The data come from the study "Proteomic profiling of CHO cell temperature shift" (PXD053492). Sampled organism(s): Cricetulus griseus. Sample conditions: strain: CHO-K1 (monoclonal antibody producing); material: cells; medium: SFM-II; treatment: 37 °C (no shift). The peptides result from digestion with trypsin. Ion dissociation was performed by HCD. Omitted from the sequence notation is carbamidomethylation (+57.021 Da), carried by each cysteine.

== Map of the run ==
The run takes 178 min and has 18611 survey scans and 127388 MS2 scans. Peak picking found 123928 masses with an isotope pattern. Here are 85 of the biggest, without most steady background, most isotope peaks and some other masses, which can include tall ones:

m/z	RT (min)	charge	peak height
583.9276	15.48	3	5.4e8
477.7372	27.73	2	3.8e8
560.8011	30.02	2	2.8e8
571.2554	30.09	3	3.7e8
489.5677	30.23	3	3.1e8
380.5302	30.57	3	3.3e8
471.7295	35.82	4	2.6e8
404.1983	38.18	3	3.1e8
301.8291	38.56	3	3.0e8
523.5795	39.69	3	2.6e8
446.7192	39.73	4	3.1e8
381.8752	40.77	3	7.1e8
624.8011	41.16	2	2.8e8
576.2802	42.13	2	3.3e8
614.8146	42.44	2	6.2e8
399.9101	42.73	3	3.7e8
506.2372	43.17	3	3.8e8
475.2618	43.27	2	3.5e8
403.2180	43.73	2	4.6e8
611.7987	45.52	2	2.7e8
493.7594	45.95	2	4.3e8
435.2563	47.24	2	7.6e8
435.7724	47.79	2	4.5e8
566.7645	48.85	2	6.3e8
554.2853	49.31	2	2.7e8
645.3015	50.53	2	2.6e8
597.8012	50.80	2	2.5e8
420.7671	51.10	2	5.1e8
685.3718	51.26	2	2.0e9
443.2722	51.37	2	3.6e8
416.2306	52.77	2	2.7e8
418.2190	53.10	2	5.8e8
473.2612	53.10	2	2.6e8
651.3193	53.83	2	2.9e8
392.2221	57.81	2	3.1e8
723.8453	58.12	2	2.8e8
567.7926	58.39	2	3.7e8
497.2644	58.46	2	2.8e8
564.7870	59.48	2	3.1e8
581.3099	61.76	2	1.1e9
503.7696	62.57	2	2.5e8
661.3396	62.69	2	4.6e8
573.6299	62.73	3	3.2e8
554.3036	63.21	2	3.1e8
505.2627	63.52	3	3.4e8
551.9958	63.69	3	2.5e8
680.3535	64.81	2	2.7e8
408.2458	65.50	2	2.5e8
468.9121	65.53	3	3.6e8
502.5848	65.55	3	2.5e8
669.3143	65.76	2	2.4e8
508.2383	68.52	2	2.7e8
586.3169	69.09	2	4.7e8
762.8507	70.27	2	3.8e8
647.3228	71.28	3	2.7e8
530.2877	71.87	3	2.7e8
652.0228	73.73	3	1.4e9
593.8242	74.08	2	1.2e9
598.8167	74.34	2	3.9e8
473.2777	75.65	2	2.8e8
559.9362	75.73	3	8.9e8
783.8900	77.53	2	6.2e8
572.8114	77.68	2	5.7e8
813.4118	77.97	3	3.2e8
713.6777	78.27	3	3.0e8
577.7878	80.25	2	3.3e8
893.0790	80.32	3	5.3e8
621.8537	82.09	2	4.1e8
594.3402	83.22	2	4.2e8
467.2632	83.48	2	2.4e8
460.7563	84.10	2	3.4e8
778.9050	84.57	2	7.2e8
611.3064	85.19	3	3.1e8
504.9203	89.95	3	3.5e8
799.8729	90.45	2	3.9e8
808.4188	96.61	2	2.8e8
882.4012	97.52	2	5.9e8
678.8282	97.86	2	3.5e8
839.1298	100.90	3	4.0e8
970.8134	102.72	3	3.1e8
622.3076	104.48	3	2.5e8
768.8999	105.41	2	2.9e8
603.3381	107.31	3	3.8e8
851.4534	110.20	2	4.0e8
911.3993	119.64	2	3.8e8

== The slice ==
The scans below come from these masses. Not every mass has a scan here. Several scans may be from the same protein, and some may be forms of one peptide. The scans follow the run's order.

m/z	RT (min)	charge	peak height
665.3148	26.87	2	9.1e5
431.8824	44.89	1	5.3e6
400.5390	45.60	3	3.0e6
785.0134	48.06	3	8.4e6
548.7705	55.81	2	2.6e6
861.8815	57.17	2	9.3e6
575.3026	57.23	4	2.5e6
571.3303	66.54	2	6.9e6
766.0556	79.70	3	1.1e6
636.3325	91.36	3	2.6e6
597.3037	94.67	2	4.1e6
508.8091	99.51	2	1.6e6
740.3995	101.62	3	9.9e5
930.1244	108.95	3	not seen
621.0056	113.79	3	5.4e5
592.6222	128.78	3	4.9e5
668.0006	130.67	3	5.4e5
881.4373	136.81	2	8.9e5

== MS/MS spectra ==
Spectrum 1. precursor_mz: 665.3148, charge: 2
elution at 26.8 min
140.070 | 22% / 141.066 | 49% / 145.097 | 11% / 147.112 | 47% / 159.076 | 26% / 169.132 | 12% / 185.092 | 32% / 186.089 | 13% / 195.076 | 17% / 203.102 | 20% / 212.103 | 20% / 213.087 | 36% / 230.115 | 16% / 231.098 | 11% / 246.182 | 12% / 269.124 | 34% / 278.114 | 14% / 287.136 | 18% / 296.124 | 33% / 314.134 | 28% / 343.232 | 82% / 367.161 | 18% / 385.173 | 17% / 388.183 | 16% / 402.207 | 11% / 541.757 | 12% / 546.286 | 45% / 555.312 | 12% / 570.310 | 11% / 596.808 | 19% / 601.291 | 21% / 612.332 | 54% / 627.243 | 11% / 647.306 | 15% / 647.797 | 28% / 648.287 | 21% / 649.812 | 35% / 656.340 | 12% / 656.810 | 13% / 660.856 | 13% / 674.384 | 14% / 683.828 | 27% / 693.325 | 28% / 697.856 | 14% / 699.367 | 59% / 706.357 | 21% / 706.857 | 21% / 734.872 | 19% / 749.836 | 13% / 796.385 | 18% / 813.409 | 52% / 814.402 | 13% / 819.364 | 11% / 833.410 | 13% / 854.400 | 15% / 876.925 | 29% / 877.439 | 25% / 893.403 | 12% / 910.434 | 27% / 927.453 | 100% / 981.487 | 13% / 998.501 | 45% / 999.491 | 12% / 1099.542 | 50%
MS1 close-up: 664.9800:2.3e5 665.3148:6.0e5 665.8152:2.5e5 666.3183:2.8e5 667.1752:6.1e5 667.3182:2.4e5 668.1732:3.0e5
Sequence: ETTANNSGPDPVK (99%)
Peak annotations:
y1	147.112
y2	246.182
y3	343.232
y5	555.312
y6	612.332
y7	699.367
y8	813.409
y9	927.453
y10	998.501
y11	1099.542
b2	231.098
y8-NH3	796.385
y9-NH3	910.434
y11-NH3 2+	541.757
b2-H2O	213.087
b3-H2O	314.134
b4-H2O	385.173
a2	203.102
parent-NH3 2+	656.810
internal AN	186.089
internal TAN-H2O	269.124
internal TAN	287.136
internal GPDP	367.161
internal TTAN	388.183

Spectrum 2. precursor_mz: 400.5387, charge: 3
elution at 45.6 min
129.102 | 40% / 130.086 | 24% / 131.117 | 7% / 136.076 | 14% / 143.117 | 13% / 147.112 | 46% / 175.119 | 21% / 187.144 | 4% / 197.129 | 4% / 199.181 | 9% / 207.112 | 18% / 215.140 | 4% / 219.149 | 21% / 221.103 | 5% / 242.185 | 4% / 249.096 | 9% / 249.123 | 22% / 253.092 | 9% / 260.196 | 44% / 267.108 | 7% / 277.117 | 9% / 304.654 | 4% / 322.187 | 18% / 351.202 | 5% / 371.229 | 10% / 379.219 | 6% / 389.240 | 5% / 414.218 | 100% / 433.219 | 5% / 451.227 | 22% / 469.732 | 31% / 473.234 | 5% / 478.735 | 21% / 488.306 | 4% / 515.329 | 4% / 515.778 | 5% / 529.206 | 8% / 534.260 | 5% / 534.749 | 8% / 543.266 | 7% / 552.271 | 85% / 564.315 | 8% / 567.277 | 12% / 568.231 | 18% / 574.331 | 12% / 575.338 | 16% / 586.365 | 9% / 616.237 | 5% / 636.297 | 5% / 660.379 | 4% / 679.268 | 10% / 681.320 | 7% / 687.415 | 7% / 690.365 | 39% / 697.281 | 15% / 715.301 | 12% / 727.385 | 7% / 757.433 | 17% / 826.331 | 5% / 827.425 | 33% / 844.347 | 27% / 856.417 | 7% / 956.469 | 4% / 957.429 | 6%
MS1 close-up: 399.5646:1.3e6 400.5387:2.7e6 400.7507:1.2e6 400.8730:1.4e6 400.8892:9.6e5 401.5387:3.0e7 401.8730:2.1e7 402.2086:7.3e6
Sequence: TNKEYLEFR (90%)
Peak annotations:
y1	175.119
y2	322.187
y3	451.227
y4	564.315
y6	856.417
b4	473.234
b5	636.297
y3-H2O	433.219
Imm-Y	136.076
Likely interfering peptide: VFEHDSVELK [z=3] - y1 147.112, y2 260.196, y3 389.240, y4 488.306, y5 575.338, y6 690.365, b6 715.301, y7 827.425, y8 956.469

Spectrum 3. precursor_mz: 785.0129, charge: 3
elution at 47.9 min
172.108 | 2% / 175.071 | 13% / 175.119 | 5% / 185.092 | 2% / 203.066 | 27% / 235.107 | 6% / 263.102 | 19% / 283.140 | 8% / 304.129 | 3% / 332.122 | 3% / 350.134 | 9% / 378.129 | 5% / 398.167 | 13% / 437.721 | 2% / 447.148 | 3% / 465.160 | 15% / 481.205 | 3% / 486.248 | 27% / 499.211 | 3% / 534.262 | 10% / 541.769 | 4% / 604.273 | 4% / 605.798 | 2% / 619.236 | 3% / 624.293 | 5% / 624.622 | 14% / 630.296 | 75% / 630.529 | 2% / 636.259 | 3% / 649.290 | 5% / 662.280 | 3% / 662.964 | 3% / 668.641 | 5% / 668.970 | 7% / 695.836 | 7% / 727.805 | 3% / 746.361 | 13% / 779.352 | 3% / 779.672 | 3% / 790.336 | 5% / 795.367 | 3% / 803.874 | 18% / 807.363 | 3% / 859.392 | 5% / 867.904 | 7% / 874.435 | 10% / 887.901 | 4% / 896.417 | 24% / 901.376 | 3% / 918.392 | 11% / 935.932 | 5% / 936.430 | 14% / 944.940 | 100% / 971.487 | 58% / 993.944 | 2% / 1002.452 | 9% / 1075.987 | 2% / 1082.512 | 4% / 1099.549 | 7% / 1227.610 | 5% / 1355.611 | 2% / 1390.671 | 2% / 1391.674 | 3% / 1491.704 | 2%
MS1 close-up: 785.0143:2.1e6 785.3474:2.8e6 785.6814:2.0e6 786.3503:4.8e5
Sequence: SDFDPGQDTYQQPPKDSSGQR (99%)
Peak annotations:
y1	175.119
y5	534.262
y6	649.290
y8	874.435
y8 2+	437.721
y9	971.487
y9 2+	486.248
y10	1099.549
y11	1227.610
y12	1390.671
y12 2+	695.836
y13	1491.704
y13 2+	746.361
y14 2+	803.874
y15 2+	867.904
y16 2+	896.417
y17 2+	944.940
y18 2+	1002.452
y18 3+	668.641
y19 2+	1075.987
b2	203.066
b3	350.134
b4	465.160
b6	619.236
y10-NH3	1082.512
y10-NH3 2+	541.769
y11-NH3 2+	605.798
y14-NH3 2+	795.367
y15-NH3 2+	859.392
y16-NH3 2+	887.901
y17-H2O 2+	935.932
y17-NH3 2+	936.430
y18-NH3 2+	993.944
b3-H2O	332.122
b4-H2O	447.148
a2	175.071
internal DF-CO	235.107
internal DF	263.102
internal PGQ	283.140
internal DFD	378.129
internal DPGQ	398.167
internal PGQDT	499.211
internal PGQDTY	662.280
y18 3+ M+1	668.970
y12 M+1	1391.674

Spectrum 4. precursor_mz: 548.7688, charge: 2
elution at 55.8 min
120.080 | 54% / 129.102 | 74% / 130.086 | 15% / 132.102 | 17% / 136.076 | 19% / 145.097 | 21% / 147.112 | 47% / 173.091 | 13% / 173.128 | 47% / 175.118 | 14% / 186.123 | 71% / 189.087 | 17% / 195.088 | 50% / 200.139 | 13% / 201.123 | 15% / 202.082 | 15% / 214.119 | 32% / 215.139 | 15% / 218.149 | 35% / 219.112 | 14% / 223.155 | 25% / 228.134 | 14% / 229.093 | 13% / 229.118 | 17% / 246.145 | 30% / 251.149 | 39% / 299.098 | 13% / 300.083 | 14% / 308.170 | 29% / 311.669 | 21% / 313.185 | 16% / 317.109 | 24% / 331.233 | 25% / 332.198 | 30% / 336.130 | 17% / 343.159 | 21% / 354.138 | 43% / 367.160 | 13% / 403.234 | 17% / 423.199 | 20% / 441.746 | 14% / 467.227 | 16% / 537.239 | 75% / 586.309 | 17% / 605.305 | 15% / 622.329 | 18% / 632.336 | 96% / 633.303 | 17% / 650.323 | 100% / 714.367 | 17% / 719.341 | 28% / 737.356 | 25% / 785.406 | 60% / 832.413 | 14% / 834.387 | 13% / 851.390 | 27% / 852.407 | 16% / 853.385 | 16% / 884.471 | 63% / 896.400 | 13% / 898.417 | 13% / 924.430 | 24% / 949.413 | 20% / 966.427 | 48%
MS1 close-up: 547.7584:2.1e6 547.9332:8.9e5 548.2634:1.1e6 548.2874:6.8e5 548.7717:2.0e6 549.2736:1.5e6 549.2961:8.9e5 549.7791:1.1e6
Sequence: GHLDNISNNL (99%)
Peak annotations:
y1	132.102
y2	246.145
b2	195.088
b3	308.170
b4	423.199
b5	537.239
b6	650.323
b7	737.356
b8	851.390
y2-H2O	228.134
y2-NH3	229.118
y3-NH3	343.159
b6-NH3	633.303
b7-H2O	719.341
a6	622.329

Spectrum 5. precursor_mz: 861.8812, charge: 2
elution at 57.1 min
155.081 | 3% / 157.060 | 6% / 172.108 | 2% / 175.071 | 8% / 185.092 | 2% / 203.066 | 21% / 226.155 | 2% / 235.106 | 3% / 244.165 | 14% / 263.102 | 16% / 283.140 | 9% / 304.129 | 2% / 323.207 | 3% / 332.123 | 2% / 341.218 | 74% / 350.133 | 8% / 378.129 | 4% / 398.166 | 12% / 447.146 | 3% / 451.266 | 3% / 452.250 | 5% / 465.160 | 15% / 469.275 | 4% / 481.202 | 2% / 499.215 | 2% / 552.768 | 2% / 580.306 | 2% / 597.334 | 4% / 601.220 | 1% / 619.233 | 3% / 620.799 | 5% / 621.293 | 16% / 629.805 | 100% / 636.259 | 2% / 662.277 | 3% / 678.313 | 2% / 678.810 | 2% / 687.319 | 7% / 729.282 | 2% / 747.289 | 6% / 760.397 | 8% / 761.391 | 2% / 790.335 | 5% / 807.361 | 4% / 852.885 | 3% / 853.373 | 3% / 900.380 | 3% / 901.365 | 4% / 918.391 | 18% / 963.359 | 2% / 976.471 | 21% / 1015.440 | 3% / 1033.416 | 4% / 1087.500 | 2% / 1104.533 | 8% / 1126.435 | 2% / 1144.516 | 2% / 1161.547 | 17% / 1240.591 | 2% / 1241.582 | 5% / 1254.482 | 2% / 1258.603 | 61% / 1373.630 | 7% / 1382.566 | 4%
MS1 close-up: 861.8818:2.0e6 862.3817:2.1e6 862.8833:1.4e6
Relative to scan 3, the neutral mass is about 630.27 Da lighter. Shared peaks include scan 3's b2, b3, b4 and b6. Moved by the same mass: that scan's y8 to 244.165 (y2 here), y9 to 341.218 (y3 here), y10 to 469.275 (y4 here), y11 to 597.334 (y5 here), y12 to 760.397 (y6 here).
Sequence: SDFDPGQDTYQQPPK (99%)
Peak annotations:
y2	244.165
y3	341.218
y4	469.275
y5	597.334
y6	760.397
y8	976.471
y9	1104.533
y9 2+	552.768
y10	1161.547
y11	1258.603
y11 2+	629.805
y12	1373.630
y12 2+	687.319
b2	203.066
b3	350.133
b4	465.160
b6	619.233
b7	747.289
b9	963.359
b10	1126.435
b11	1254.482
y2-H2O	226.155
y3-H2O	323.207
y4-H2O	451.266
y4-NH3	452.250
y5-NH3	580.306
y9-NH3	1087.500
y10-NH3	1144.516
y11-H2O	1240.591
y11-NH3	1241.582
y11-H2O 2+	620.799
y11-NH3 2+	621.293
y12-H2O 2+	678.313
y12-NH3 2+	678.810
b3-H2O	332.123
b4-H2O	447.146
b6-H2O	601.220
b7-H2O	729.282
a2	175.071
parent-NH3 2+	853.373
internal PG	155.081
internal DF-CO	235.106
internal DF	263.102
internal PGQ	283.140
internal DFD	378.129
internal DPGQ	398.166
internal PGQDT	499.215
internal PGQDTY	662.277

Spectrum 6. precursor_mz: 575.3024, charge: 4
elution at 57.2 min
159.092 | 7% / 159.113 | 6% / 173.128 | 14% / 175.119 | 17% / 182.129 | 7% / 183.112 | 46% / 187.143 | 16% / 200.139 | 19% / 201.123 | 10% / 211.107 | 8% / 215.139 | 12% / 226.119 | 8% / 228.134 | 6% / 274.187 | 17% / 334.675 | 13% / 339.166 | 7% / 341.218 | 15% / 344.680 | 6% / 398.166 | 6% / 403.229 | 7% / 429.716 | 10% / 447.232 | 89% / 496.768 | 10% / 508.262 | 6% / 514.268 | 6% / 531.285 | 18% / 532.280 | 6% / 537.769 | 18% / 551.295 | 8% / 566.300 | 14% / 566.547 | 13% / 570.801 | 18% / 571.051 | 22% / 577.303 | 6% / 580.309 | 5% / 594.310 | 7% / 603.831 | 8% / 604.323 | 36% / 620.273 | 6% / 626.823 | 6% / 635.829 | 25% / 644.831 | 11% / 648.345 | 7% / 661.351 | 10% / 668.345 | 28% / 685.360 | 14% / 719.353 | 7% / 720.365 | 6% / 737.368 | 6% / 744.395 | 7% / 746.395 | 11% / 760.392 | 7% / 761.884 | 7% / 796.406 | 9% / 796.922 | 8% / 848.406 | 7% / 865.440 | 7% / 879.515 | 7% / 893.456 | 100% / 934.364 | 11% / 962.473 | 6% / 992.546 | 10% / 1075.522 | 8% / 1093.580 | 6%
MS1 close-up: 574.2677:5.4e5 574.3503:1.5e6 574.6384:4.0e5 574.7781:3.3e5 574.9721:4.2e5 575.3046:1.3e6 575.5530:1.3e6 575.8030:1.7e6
Sequence: QVQNVHTGLDLTVPQHQEVR (99%)
Peak annotations:
y1	175.119
y2	274.187
y3	403.229
y4	531.285
y5	668.345
y5 2+	334.675
y6	796.406
y7	893.456
y7 2+	447.232
y8 2+	496.768
y9	1093.580
y10 2+	603.831
y11 2+	661.351
y13 2+	746.395
y14 2+	796.922
y15 3+	577.303
y17 3+	648.345
b2	228.134
y4-NH3	514.268
b2-NH3	211.107
b3-NH3	339.166
b5-H2O	551.295
b6-H2O 2+	344.680
b10-NH3	1075.522
b10-H2O 2+	537.769
b11-H2O 2+	594.310
b12-H2O 2+	644.831
a2	200.139
parent-H2O 4+	570.801
parent-NH3 4+	571.051
internal TV-CO	173.128
internal TV-H2O	183.112
internal LT-CO	187.143
internal TV	201.123
internal LT	215.139
internal PQ	226.119

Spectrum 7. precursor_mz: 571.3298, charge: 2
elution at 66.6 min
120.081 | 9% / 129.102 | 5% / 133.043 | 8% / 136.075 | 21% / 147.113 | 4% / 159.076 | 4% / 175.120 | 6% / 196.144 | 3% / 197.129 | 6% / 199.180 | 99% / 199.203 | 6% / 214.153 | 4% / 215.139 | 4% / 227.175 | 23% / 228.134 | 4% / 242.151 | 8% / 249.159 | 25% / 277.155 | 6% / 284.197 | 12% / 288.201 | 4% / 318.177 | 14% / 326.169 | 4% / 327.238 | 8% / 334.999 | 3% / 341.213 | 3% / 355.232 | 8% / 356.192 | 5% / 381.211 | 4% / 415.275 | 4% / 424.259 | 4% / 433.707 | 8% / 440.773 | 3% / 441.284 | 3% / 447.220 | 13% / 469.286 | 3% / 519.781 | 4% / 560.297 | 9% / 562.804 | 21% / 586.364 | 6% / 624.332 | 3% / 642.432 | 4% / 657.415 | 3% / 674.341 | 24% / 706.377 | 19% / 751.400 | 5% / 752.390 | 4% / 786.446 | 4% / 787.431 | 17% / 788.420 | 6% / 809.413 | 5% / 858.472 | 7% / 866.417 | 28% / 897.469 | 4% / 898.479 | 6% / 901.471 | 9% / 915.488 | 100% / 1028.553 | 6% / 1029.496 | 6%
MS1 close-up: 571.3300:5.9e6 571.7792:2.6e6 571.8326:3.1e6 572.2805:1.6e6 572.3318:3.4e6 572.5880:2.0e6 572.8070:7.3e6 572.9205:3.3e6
Sequence: LIGAINIENGK (99%)
Peak annotations:
y1	147.113
y3	318.177
y4	447.220
y5	560.297
y6	674.341
y7	787.431
y8	858.472
y9	915.488
b2	227.175
b3	284.197
b4	355.232
y1-H2O	129.102
y9-H2O	897.469
a2	199.180
a4	327.238
internal IN	228.134
internal IGA	242.151
internal GAIN	356.192

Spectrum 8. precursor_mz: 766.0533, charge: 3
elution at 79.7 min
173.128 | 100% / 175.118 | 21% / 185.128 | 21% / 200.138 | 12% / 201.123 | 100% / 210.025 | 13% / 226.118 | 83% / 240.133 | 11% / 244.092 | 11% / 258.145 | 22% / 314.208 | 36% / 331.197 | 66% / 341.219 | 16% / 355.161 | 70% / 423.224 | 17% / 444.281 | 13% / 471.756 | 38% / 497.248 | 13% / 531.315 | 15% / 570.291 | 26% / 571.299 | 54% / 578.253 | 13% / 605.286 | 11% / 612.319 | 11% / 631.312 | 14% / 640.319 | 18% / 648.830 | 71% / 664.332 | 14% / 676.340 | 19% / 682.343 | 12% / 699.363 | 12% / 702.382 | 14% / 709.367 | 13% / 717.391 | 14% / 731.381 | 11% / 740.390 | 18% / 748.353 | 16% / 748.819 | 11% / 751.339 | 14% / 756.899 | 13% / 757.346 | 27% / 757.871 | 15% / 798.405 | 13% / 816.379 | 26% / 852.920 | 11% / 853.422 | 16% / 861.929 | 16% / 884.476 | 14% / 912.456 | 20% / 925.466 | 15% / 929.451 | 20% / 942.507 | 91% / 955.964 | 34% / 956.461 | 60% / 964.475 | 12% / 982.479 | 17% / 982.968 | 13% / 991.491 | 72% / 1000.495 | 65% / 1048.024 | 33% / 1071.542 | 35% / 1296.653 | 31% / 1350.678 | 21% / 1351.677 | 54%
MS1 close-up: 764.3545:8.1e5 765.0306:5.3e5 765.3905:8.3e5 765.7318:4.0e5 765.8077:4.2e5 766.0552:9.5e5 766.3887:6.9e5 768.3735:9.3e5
Sequence: DSVQKEELAPQEPQWSLPSK (99%)
Peak annotations:
y3	331.197
y4	444.281
y5	531.315
y6	717.391
y7 2+	423.224
y8	942.507
y8 2+	471.756
y9	1071.542
y11	1296.653
y11 2+	648.830
b7	816.379
b8	929.451
b9	1000.495
y8-NH3	925.466
y11-NH3 2+	640.319
y12-NH3	1350.678
b9-H2O	982.479
internal PQE	355.161
internal PQWSLP	709.367

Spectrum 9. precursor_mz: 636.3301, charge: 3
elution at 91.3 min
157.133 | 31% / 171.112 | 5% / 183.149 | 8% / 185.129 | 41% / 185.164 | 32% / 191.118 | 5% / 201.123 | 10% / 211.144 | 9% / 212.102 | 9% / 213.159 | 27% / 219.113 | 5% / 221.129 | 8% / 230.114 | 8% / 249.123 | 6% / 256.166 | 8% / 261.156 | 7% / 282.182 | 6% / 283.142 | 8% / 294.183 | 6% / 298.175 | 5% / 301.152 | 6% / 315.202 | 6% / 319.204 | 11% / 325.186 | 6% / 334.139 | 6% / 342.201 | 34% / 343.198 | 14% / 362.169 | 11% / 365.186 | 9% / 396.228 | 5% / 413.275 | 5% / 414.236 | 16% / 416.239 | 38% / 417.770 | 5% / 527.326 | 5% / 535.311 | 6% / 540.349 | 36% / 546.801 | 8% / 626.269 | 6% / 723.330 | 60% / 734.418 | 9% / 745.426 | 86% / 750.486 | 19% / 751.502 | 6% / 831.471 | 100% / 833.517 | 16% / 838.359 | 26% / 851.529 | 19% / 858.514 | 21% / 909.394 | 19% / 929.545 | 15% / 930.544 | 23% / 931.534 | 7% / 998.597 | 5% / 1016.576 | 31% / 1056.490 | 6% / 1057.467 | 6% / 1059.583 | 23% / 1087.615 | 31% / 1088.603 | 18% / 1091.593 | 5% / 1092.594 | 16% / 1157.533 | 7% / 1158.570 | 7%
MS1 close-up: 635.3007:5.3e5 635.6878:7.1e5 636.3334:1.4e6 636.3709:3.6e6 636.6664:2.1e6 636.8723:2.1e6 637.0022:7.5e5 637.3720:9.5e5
Sequence: KQGLLPLTFADPSDYNK (99%)
Peak annotations:
y2	261.156
y5	626.269
y6	723.330
y6 2+	362.169
y7	838.359
y8	909.394
b5	540.349
b6 2+	319.204
b7	750.486
b8	851.529
b9	998.597
b8-H2O	833.517
internal FAD	334.139
Likely interfering peptide: VLEVPPIVYSR [z=2] - b2 213.159, b3 342.201, y6 734.418, y7 831.471, y8 930.544, y9 1059.583

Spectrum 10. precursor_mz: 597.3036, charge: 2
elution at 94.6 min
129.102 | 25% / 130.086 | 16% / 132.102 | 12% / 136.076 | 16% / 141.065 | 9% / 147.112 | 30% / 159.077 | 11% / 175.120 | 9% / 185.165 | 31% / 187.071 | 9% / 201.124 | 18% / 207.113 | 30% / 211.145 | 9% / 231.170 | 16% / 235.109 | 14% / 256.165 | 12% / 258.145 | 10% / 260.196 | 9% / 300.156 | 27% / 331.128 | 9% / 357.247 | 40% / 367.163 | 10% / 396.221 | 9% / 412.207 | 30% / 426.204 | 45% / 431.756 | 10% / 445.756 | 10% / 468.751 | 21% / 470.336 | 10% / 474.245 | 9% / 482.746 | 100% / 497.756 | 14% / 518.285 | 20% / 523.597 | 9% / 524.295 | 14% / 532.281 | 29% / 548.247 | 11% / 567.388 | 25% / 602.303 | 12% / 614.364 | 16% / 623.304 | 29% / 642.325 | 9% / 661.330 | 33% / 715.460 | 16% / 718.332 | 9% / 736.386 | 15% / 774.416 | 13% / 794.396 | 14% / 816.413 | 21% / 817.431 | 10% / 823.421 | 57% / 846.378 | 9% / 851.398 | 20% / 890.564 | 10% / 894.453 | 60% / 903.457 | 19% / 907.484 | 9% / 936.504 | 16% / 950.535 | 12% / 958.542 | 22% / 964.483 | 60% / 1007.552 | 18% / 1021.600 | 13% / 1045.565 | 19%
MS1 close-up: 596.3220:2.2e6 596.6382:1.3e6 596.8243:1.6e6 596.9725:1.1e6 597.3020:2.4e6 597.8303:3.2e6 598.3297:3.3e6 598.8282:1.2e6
Sequence: ADIASLAEEFK (99%)
Peak annotations:
y1	147.112
y5	623.304
y6	736.386
y7	823.421
y7 2+	412.207
y8	894.453
y9	1007.552
b2	187.071
b3	300.156
y1-H2O	129.102
y1-NH3	130.086
a2	159.077

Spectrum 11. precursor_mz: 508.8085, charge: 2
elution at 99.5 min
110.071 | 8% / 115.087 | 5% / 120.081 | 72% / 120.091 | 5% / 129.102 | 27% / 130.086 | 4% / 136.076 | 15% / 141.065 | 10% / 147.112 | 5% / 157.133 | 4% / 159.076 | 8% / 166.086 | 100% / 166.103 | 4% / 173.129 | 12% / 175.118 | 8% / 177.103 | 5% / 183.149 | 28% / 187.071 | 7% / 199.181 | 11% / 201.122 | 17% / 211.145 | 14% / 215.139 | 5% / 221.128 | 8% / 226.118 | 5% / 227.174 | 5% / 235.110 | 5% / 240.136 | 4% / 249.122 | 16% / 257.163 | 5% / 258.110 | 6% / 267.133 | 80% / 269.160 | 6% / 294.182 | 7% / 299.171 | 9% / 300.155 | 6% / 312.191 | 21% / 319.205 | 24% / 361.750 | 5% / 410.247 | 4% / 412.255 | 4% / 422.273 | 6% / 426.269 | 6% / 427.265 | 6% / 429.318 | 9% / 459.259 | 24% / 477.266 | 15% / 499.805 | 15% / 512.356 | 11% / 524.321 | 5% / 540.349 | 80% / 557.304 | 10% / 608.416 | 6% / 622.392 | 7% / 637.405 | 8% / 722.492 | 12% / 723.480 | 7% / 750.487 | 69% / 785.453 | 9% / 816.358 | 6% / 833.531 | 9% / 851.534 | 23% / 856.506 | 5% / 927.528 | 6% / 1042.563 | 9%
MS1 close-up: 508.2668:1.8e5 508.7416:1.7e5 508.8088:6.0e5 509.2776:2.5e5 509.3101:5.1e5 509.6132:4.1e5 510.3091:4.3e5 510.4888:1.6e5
Relative to scan 9, the neutral mass is about 890.37 Da lighter. Shared peaks include scan 9's b5, b6 2+, b7 and b8.
Sequence: KQGLLPLTF (99%)
Peak annotations:
y1	166.086
y2	267.133
y4	477.266
b2	257.163
b4	427.265
b5	540.349
b6	637.405
b6 2+	319.205
b7	750.487
b8	851.534
b8 2+	426.269
y2-H2O	249.122
y4-H2O	459.259
b2-NH3	240.136
b8-H2O	833.531
a5	512.356
a7	722.492
parent-H2O 2+	499.805
internal LP-CO	183.149
internal LL-CO	199.181
internal LP	211.145
internal LT	215.139
internal LL	227.174
internal PLT-H2O	294.182
internal QGL	299.171
internal PLT	312.191
internal QGLL	412.255
Imm-F	120.081

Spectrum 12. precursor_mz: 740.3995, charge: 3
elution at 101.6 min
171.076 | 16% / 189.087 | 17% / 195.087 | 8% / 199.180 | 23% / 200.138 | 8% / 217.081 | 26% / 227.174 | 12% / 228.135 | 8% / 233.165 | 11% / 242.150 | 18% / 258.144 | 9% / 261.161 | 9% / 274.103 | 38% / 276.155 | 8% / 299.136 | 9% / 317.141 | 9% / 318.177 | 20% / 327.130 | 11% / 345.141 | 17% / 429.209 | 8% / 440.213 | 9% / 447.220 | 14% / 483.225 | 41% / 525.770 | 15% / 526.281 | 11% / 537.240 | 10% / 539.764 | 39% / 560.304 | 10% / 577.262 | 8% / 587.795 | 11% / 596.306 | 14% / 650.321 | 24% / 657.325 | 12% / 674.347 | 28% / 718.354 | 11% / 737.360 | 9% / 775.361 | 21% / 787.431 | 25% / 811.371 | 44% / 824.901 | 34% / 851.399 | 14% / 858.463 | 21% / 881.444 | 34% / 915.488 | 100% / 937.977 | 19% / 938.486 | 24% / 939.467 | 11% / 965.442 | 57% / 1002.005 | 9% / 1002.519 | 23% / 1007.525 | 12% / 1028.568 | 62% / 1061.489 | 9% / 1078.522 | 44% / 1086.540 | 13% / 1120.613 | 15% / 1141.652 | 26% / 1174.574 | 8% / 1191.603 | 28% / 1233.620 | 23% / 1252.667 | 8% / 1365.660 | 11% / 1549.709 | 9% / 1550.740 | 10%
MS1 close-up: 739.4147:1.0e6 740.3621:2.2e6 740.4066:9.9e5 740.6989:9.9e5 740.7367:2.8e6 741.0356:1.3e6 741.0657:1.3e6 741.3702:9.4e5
Against scan 7, the neutral mass is about 1077.53 Da heavier. Shared peaks include that scan's y3, y4, y5, y6, y7, y8 and y9.
Sequence: GHLDNISNNLLIGAINIENGK (90%)
Peak annotations:
y3	318.177
y4	447.220
y5	560.304
y6	674.347
y7	787.431
y8	858.463
y9	915.488
y10	1028.568
y11	1141.652
b2	195.087
b5	537.240
b6	650.321
b7	737.360
b8	851.399
b9	965.442
b9 2+	483.225
b10	1078.522
b10 2+	539.764
b11	1191.603
b11 2+	596.306
y4-H2O	429.209
y6-NH3	657.325
b10-NH3	1061.489
b11-NH3	1174.574
b11-NH3 2+	587.795
internal LL-CO	199.180
internal NI-CO	200.138
internal LL	227.174
internal NI	228.135
internal IGA	242.150
Likely interfering peptide: TDGALLVNAMFFKPHWDEK [z=3] - b2 217.081, b3 274.103, y2 276.155, b4 345.141, y4 577.262, y6 811.371, y7 939.467, y8 1086.540

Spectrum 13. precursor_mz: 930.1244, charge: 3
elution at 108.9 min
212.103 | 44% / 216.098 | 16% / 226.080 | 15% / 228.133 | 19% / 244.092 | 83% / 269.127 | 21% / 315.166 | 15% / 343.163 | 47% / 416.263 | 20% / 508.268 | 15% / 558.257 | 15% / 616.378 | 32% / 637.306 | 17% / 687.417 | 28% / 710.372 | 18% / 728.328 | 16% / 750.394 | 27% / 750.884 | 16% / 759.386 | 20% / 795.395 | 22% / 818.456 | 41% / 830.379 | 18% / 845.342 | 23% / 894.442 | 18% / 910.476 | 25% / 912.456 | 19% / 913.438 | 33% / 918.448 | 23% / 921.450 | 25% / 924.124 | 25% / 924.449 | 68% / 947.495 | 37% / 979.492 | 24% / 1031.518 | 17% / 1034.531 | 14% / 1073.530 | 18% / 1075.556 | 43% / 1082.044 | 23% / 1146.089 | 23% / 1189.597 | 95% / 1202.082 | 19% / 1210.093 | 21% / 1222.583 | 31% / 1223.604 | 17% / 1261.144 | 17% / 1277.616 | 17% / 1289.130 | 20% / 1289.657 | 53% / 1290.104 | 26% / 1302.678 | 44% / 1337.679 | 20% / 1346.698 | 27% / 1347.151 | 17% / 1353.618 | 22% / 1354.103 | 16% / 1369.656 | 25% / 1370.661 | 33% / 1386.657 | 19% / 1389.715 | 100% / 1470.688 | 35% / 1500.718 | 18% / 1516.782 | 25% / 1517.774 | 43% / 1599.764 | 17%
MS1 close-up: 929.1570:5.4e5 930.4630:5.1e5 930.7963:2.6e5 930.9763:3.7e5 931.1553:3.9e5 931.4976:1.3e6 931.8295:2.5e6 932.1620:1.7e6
Sequence: PNGTQETILLNHTFNETQIEWFR (99%)
Peak annotations:
y3	508.268
y4	637.306
y5	750.394
y7	979.492
y9	1222.583
y10	1369.656
y11	1470.688
y18 2+	1146.089
y19 2+	1210.093
y21 2+	1289.130
b2	212.103
b3	269.127
b7	728.328
b13 2+	710.372
parent-H2O 3+	924.124
parent-NH3 3+	924.449
y10 M+1	1370.661

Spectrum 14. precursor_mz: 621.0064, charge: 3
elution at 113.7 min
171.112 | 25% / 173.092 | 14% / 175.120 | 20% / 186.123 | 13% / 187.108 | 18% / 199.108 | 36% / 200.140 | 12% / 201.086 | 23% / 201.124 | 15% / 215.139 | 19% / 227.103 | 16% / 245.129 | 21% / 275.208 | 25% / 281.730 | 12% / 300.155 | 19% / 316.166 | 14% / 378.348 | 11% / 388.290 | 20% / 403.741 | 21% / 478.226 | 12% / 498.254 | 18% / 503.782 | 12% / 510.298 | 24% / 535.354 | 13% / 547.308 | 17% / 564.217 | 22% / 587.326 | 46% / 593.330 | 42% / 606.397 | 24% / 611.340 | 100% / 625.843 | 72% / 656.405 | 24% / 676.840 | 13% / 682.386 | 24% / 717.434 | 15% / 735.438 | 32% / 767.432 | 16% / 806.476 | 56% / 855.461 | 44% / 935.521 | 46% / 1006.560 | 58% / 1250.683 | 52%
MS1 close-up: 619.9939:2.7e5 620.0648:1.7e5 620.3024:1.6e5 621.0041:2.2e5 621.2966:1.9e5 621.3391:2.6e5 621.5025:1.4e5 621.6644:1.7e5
Sequence: TPEGLLPFAEAEAFLKK (99%)
Peak annotations:
y2	275.208
y3	388.290
y4	535.354
y5	606.397
y6	735.438
y7	806.476
y7 2+	403.741
y8	935.521
y9	1006.560
y9 2+	503.782
y11	1250.683
y11 2+	625.843
y12 2+	682.386
y14 2+	767.432
y16 3+	587.326
b2	199.108
b5	498.254
b6	611.340
b8	855.461
y6-H2O	717.434
b6-H2O	593.330
a2	171.112
a3	300.155
internal AE-CO	173.092
internal AE	201.086
internal PE	227.103
internal PF	245.129
internal PFA	316.166

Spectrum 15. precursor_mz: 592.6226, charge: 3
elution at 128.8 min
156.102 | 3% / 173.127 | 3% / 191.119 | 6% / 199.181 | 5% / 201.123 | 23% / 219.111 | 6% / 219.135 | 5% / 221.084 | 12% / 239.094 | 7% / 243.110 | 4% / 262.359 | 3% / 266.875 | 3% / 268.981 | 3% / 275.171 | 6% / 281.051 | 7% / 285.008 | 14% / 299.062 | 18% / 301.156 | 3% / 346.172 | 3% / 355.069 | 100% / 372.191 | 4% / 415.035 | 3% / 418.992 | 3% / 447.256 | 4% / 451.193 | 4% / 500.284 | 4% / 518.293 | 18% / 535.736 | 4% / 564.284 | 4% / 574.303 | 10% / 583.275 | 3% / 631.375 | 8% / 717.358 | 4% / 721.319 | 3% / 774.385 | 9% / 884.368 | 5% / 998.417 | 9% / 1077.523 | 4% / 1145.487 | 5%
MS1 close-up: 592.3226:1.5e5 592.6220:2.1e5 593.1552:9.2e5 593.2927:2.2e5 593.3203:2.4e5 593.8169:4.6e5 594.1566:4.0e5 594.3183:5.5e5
Sequence: DINQEVYNFLATAGAK with a sodium ion in place of a proton (+21.982 Da) (unlocalised) (90%)
Peak annotations:
y3	275.171
y5	447.256
y6	518.293
y7	631.375
y13 2+	717.358
y14 2+	774.385
b6	721.319
b7	884.368
b8	998.417
b9	1145.487
y6-H2O	500.284
a2	201.123

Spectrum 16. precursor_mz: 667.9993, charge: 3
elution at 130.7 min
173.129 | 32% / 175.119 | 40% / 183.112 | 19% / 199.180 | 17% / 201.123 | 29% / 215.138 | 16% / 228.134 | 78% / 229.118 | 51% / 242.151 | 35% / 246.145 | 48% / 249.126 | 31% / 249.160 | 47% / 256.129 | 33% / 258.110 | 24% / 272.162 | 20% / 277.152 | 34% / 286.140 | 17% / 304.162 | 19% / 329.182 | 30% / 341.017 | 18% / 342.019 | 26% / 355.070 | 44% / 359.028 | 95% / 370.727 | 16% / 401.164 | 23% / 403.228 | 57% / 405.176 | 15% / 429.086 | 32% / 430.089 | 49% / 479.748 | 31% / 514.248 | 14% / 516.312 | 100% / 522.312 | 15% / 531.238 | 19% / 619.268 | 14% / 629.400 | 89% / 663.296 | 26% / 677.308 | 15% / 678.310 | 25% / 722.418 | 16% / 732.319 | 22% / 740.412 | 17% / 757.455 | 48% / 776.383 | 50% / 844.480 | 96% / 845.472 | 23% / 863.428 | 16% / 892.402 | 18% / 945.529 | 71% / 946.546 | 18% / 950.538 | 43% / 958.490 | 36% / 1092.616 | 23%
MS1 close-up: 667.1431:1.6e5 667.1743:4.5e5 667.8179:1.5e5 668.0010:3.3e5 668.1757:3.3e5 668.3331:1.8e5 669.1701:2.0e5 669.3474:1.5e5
Sequence: SSVQEFMTFTSQLIVER (99%)
Peak annotations:
y1	175.119
y2	304.162
y3	403.228
y4	516.312
y5	629.400
y6	757.455
y7	844.480
y8	945.529
y9	1092.616
b5	531.238
b6	678.310
b3-H2O	256.129
b8-H2O	892.402
a3	246.145
internal SQL	329.182
internal QEF	405.176

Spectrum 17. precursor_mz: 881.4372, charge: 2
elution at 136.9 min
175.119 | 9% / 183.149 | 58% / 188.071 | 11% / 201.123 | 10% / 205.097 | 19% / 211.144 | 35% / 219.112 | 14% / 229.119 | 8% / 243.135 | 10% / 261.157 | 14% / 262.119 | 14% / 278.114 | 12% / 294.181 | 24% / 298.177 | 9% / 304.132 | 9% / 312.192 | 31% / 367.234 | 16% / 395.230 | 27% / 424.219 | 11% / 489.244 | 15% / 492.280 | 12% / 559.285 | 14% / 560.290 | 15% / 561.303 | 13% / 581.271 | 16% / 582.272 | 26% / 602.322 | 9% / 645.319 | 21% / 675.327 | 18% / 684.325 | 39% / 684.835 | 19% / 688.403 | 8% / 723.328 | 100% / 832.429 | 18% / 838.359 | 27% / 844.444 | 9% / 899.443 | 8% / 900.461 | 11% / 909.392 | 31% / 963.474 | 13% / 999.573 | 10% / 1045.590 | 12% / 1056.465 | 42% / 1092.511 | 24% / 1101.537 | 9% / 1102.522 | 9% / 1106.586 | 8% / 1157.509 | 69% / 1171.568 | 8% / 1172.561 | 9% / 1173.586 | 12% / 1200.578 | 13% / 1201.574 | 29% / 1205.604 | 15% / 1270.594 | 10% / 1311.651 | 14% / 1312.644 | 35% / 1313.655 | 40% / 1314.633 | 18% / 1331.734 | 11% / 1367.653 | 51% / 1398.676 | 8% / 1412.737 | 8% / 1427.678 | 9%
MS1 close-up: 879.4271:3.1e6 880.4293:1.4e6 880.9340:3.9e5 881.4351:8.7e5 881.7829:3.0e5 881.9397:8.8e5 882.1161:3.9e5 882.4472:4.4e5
Against scan 9, this peptide measures about 145.11 Da lighter. Recurring here: that scan's y2, y6, y7 and y8. Moved by the same mass: that scan's b5 to 395.230 (b4 here).
Sequence: [Gln->pyro-Glu]-QGLLPLTFADPSDYNK (99%)
Peak annotations:
y2	261.157
y3	424.219
y6	723.328
y7	838.359
y8	909.392
y9	1056.465
y10	1157.509
y11	1270.594
y12	1367.653
y12 2+	684.325
b4	395.230
b5	492.280
y12-H2O 2+	675.327
b7-H2O	688.403
b12-H2O	1205.604
a4	367.234
internal PLT-H2O	294.181
internal PLT	312.192
internal PLTFAD	645.319

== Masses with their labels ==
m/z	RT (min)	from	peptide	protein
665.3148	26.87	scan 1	ETTANNSGPDPVK	Map7d1
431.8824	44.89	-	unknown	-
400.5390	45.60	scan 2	TNKEYLEFR	Nipsnap1
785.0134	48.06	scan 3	SDFDPGQDTYQQPPKDSSGQR	Aco2
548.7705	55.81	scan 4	GHLDNISNNL	Aco2
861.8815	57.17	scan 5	SDFDPGQDTYQQPPK	Aco2
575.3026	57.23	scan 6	QVQNVHTGLDLTVPQHQEVR	Hs1bp3
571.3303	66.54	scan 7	LIGAINIENGK	Aco2
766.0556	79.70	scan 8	DSVQKEELAPQEPQWSLPSK	Map7d1
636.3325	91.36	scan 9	KQGLLPLTFADPSDYNK	Aco2
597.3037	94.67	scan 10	ADIASLAEEFK	Aco2
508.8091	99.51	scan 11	KQGLLPLTF	Aco2
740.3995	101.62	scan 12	GHLDNISNNLLIGAINIENGK	Aco2
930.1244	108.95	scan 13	PNGTQETILLNHTFNETQIEWFR	Aco2
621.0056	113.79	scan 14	TPEGLLPFAEAEAFLKK	Map7d1
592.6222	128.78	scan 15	DINQEVYNFLATAGAK, carrying a sodium ion in place of a proton (+21.982 Da) at an undetermined site	Aco2
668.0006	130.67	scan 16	SSVQEFMTFTSQLIVER	Ykt6
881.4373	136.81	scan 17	[Gln->pyro-Glu]-QGLLPLTFADPSDYNK	Aco2

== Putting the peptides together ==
- Scans 1, 8 and 14: 3 peptides of MAP7 domain-containing protein 1 isoform X2 (Map7d1, A0A9J7FCK6). These scans cover residues 735-747, 759-778 and 813-829 of its 841 residues.
- Scans 3, 4, 5, 7, 9, 10, 11, 12, 13, 15 and 17: 11 peptides of Aconitate hydratase, mitochondrial (Aco2, A0A8C2QP39). These scans cover residues 153-168, 321-331, 543-563, 616-636, 709-725 and 753-775 of its 788 residues.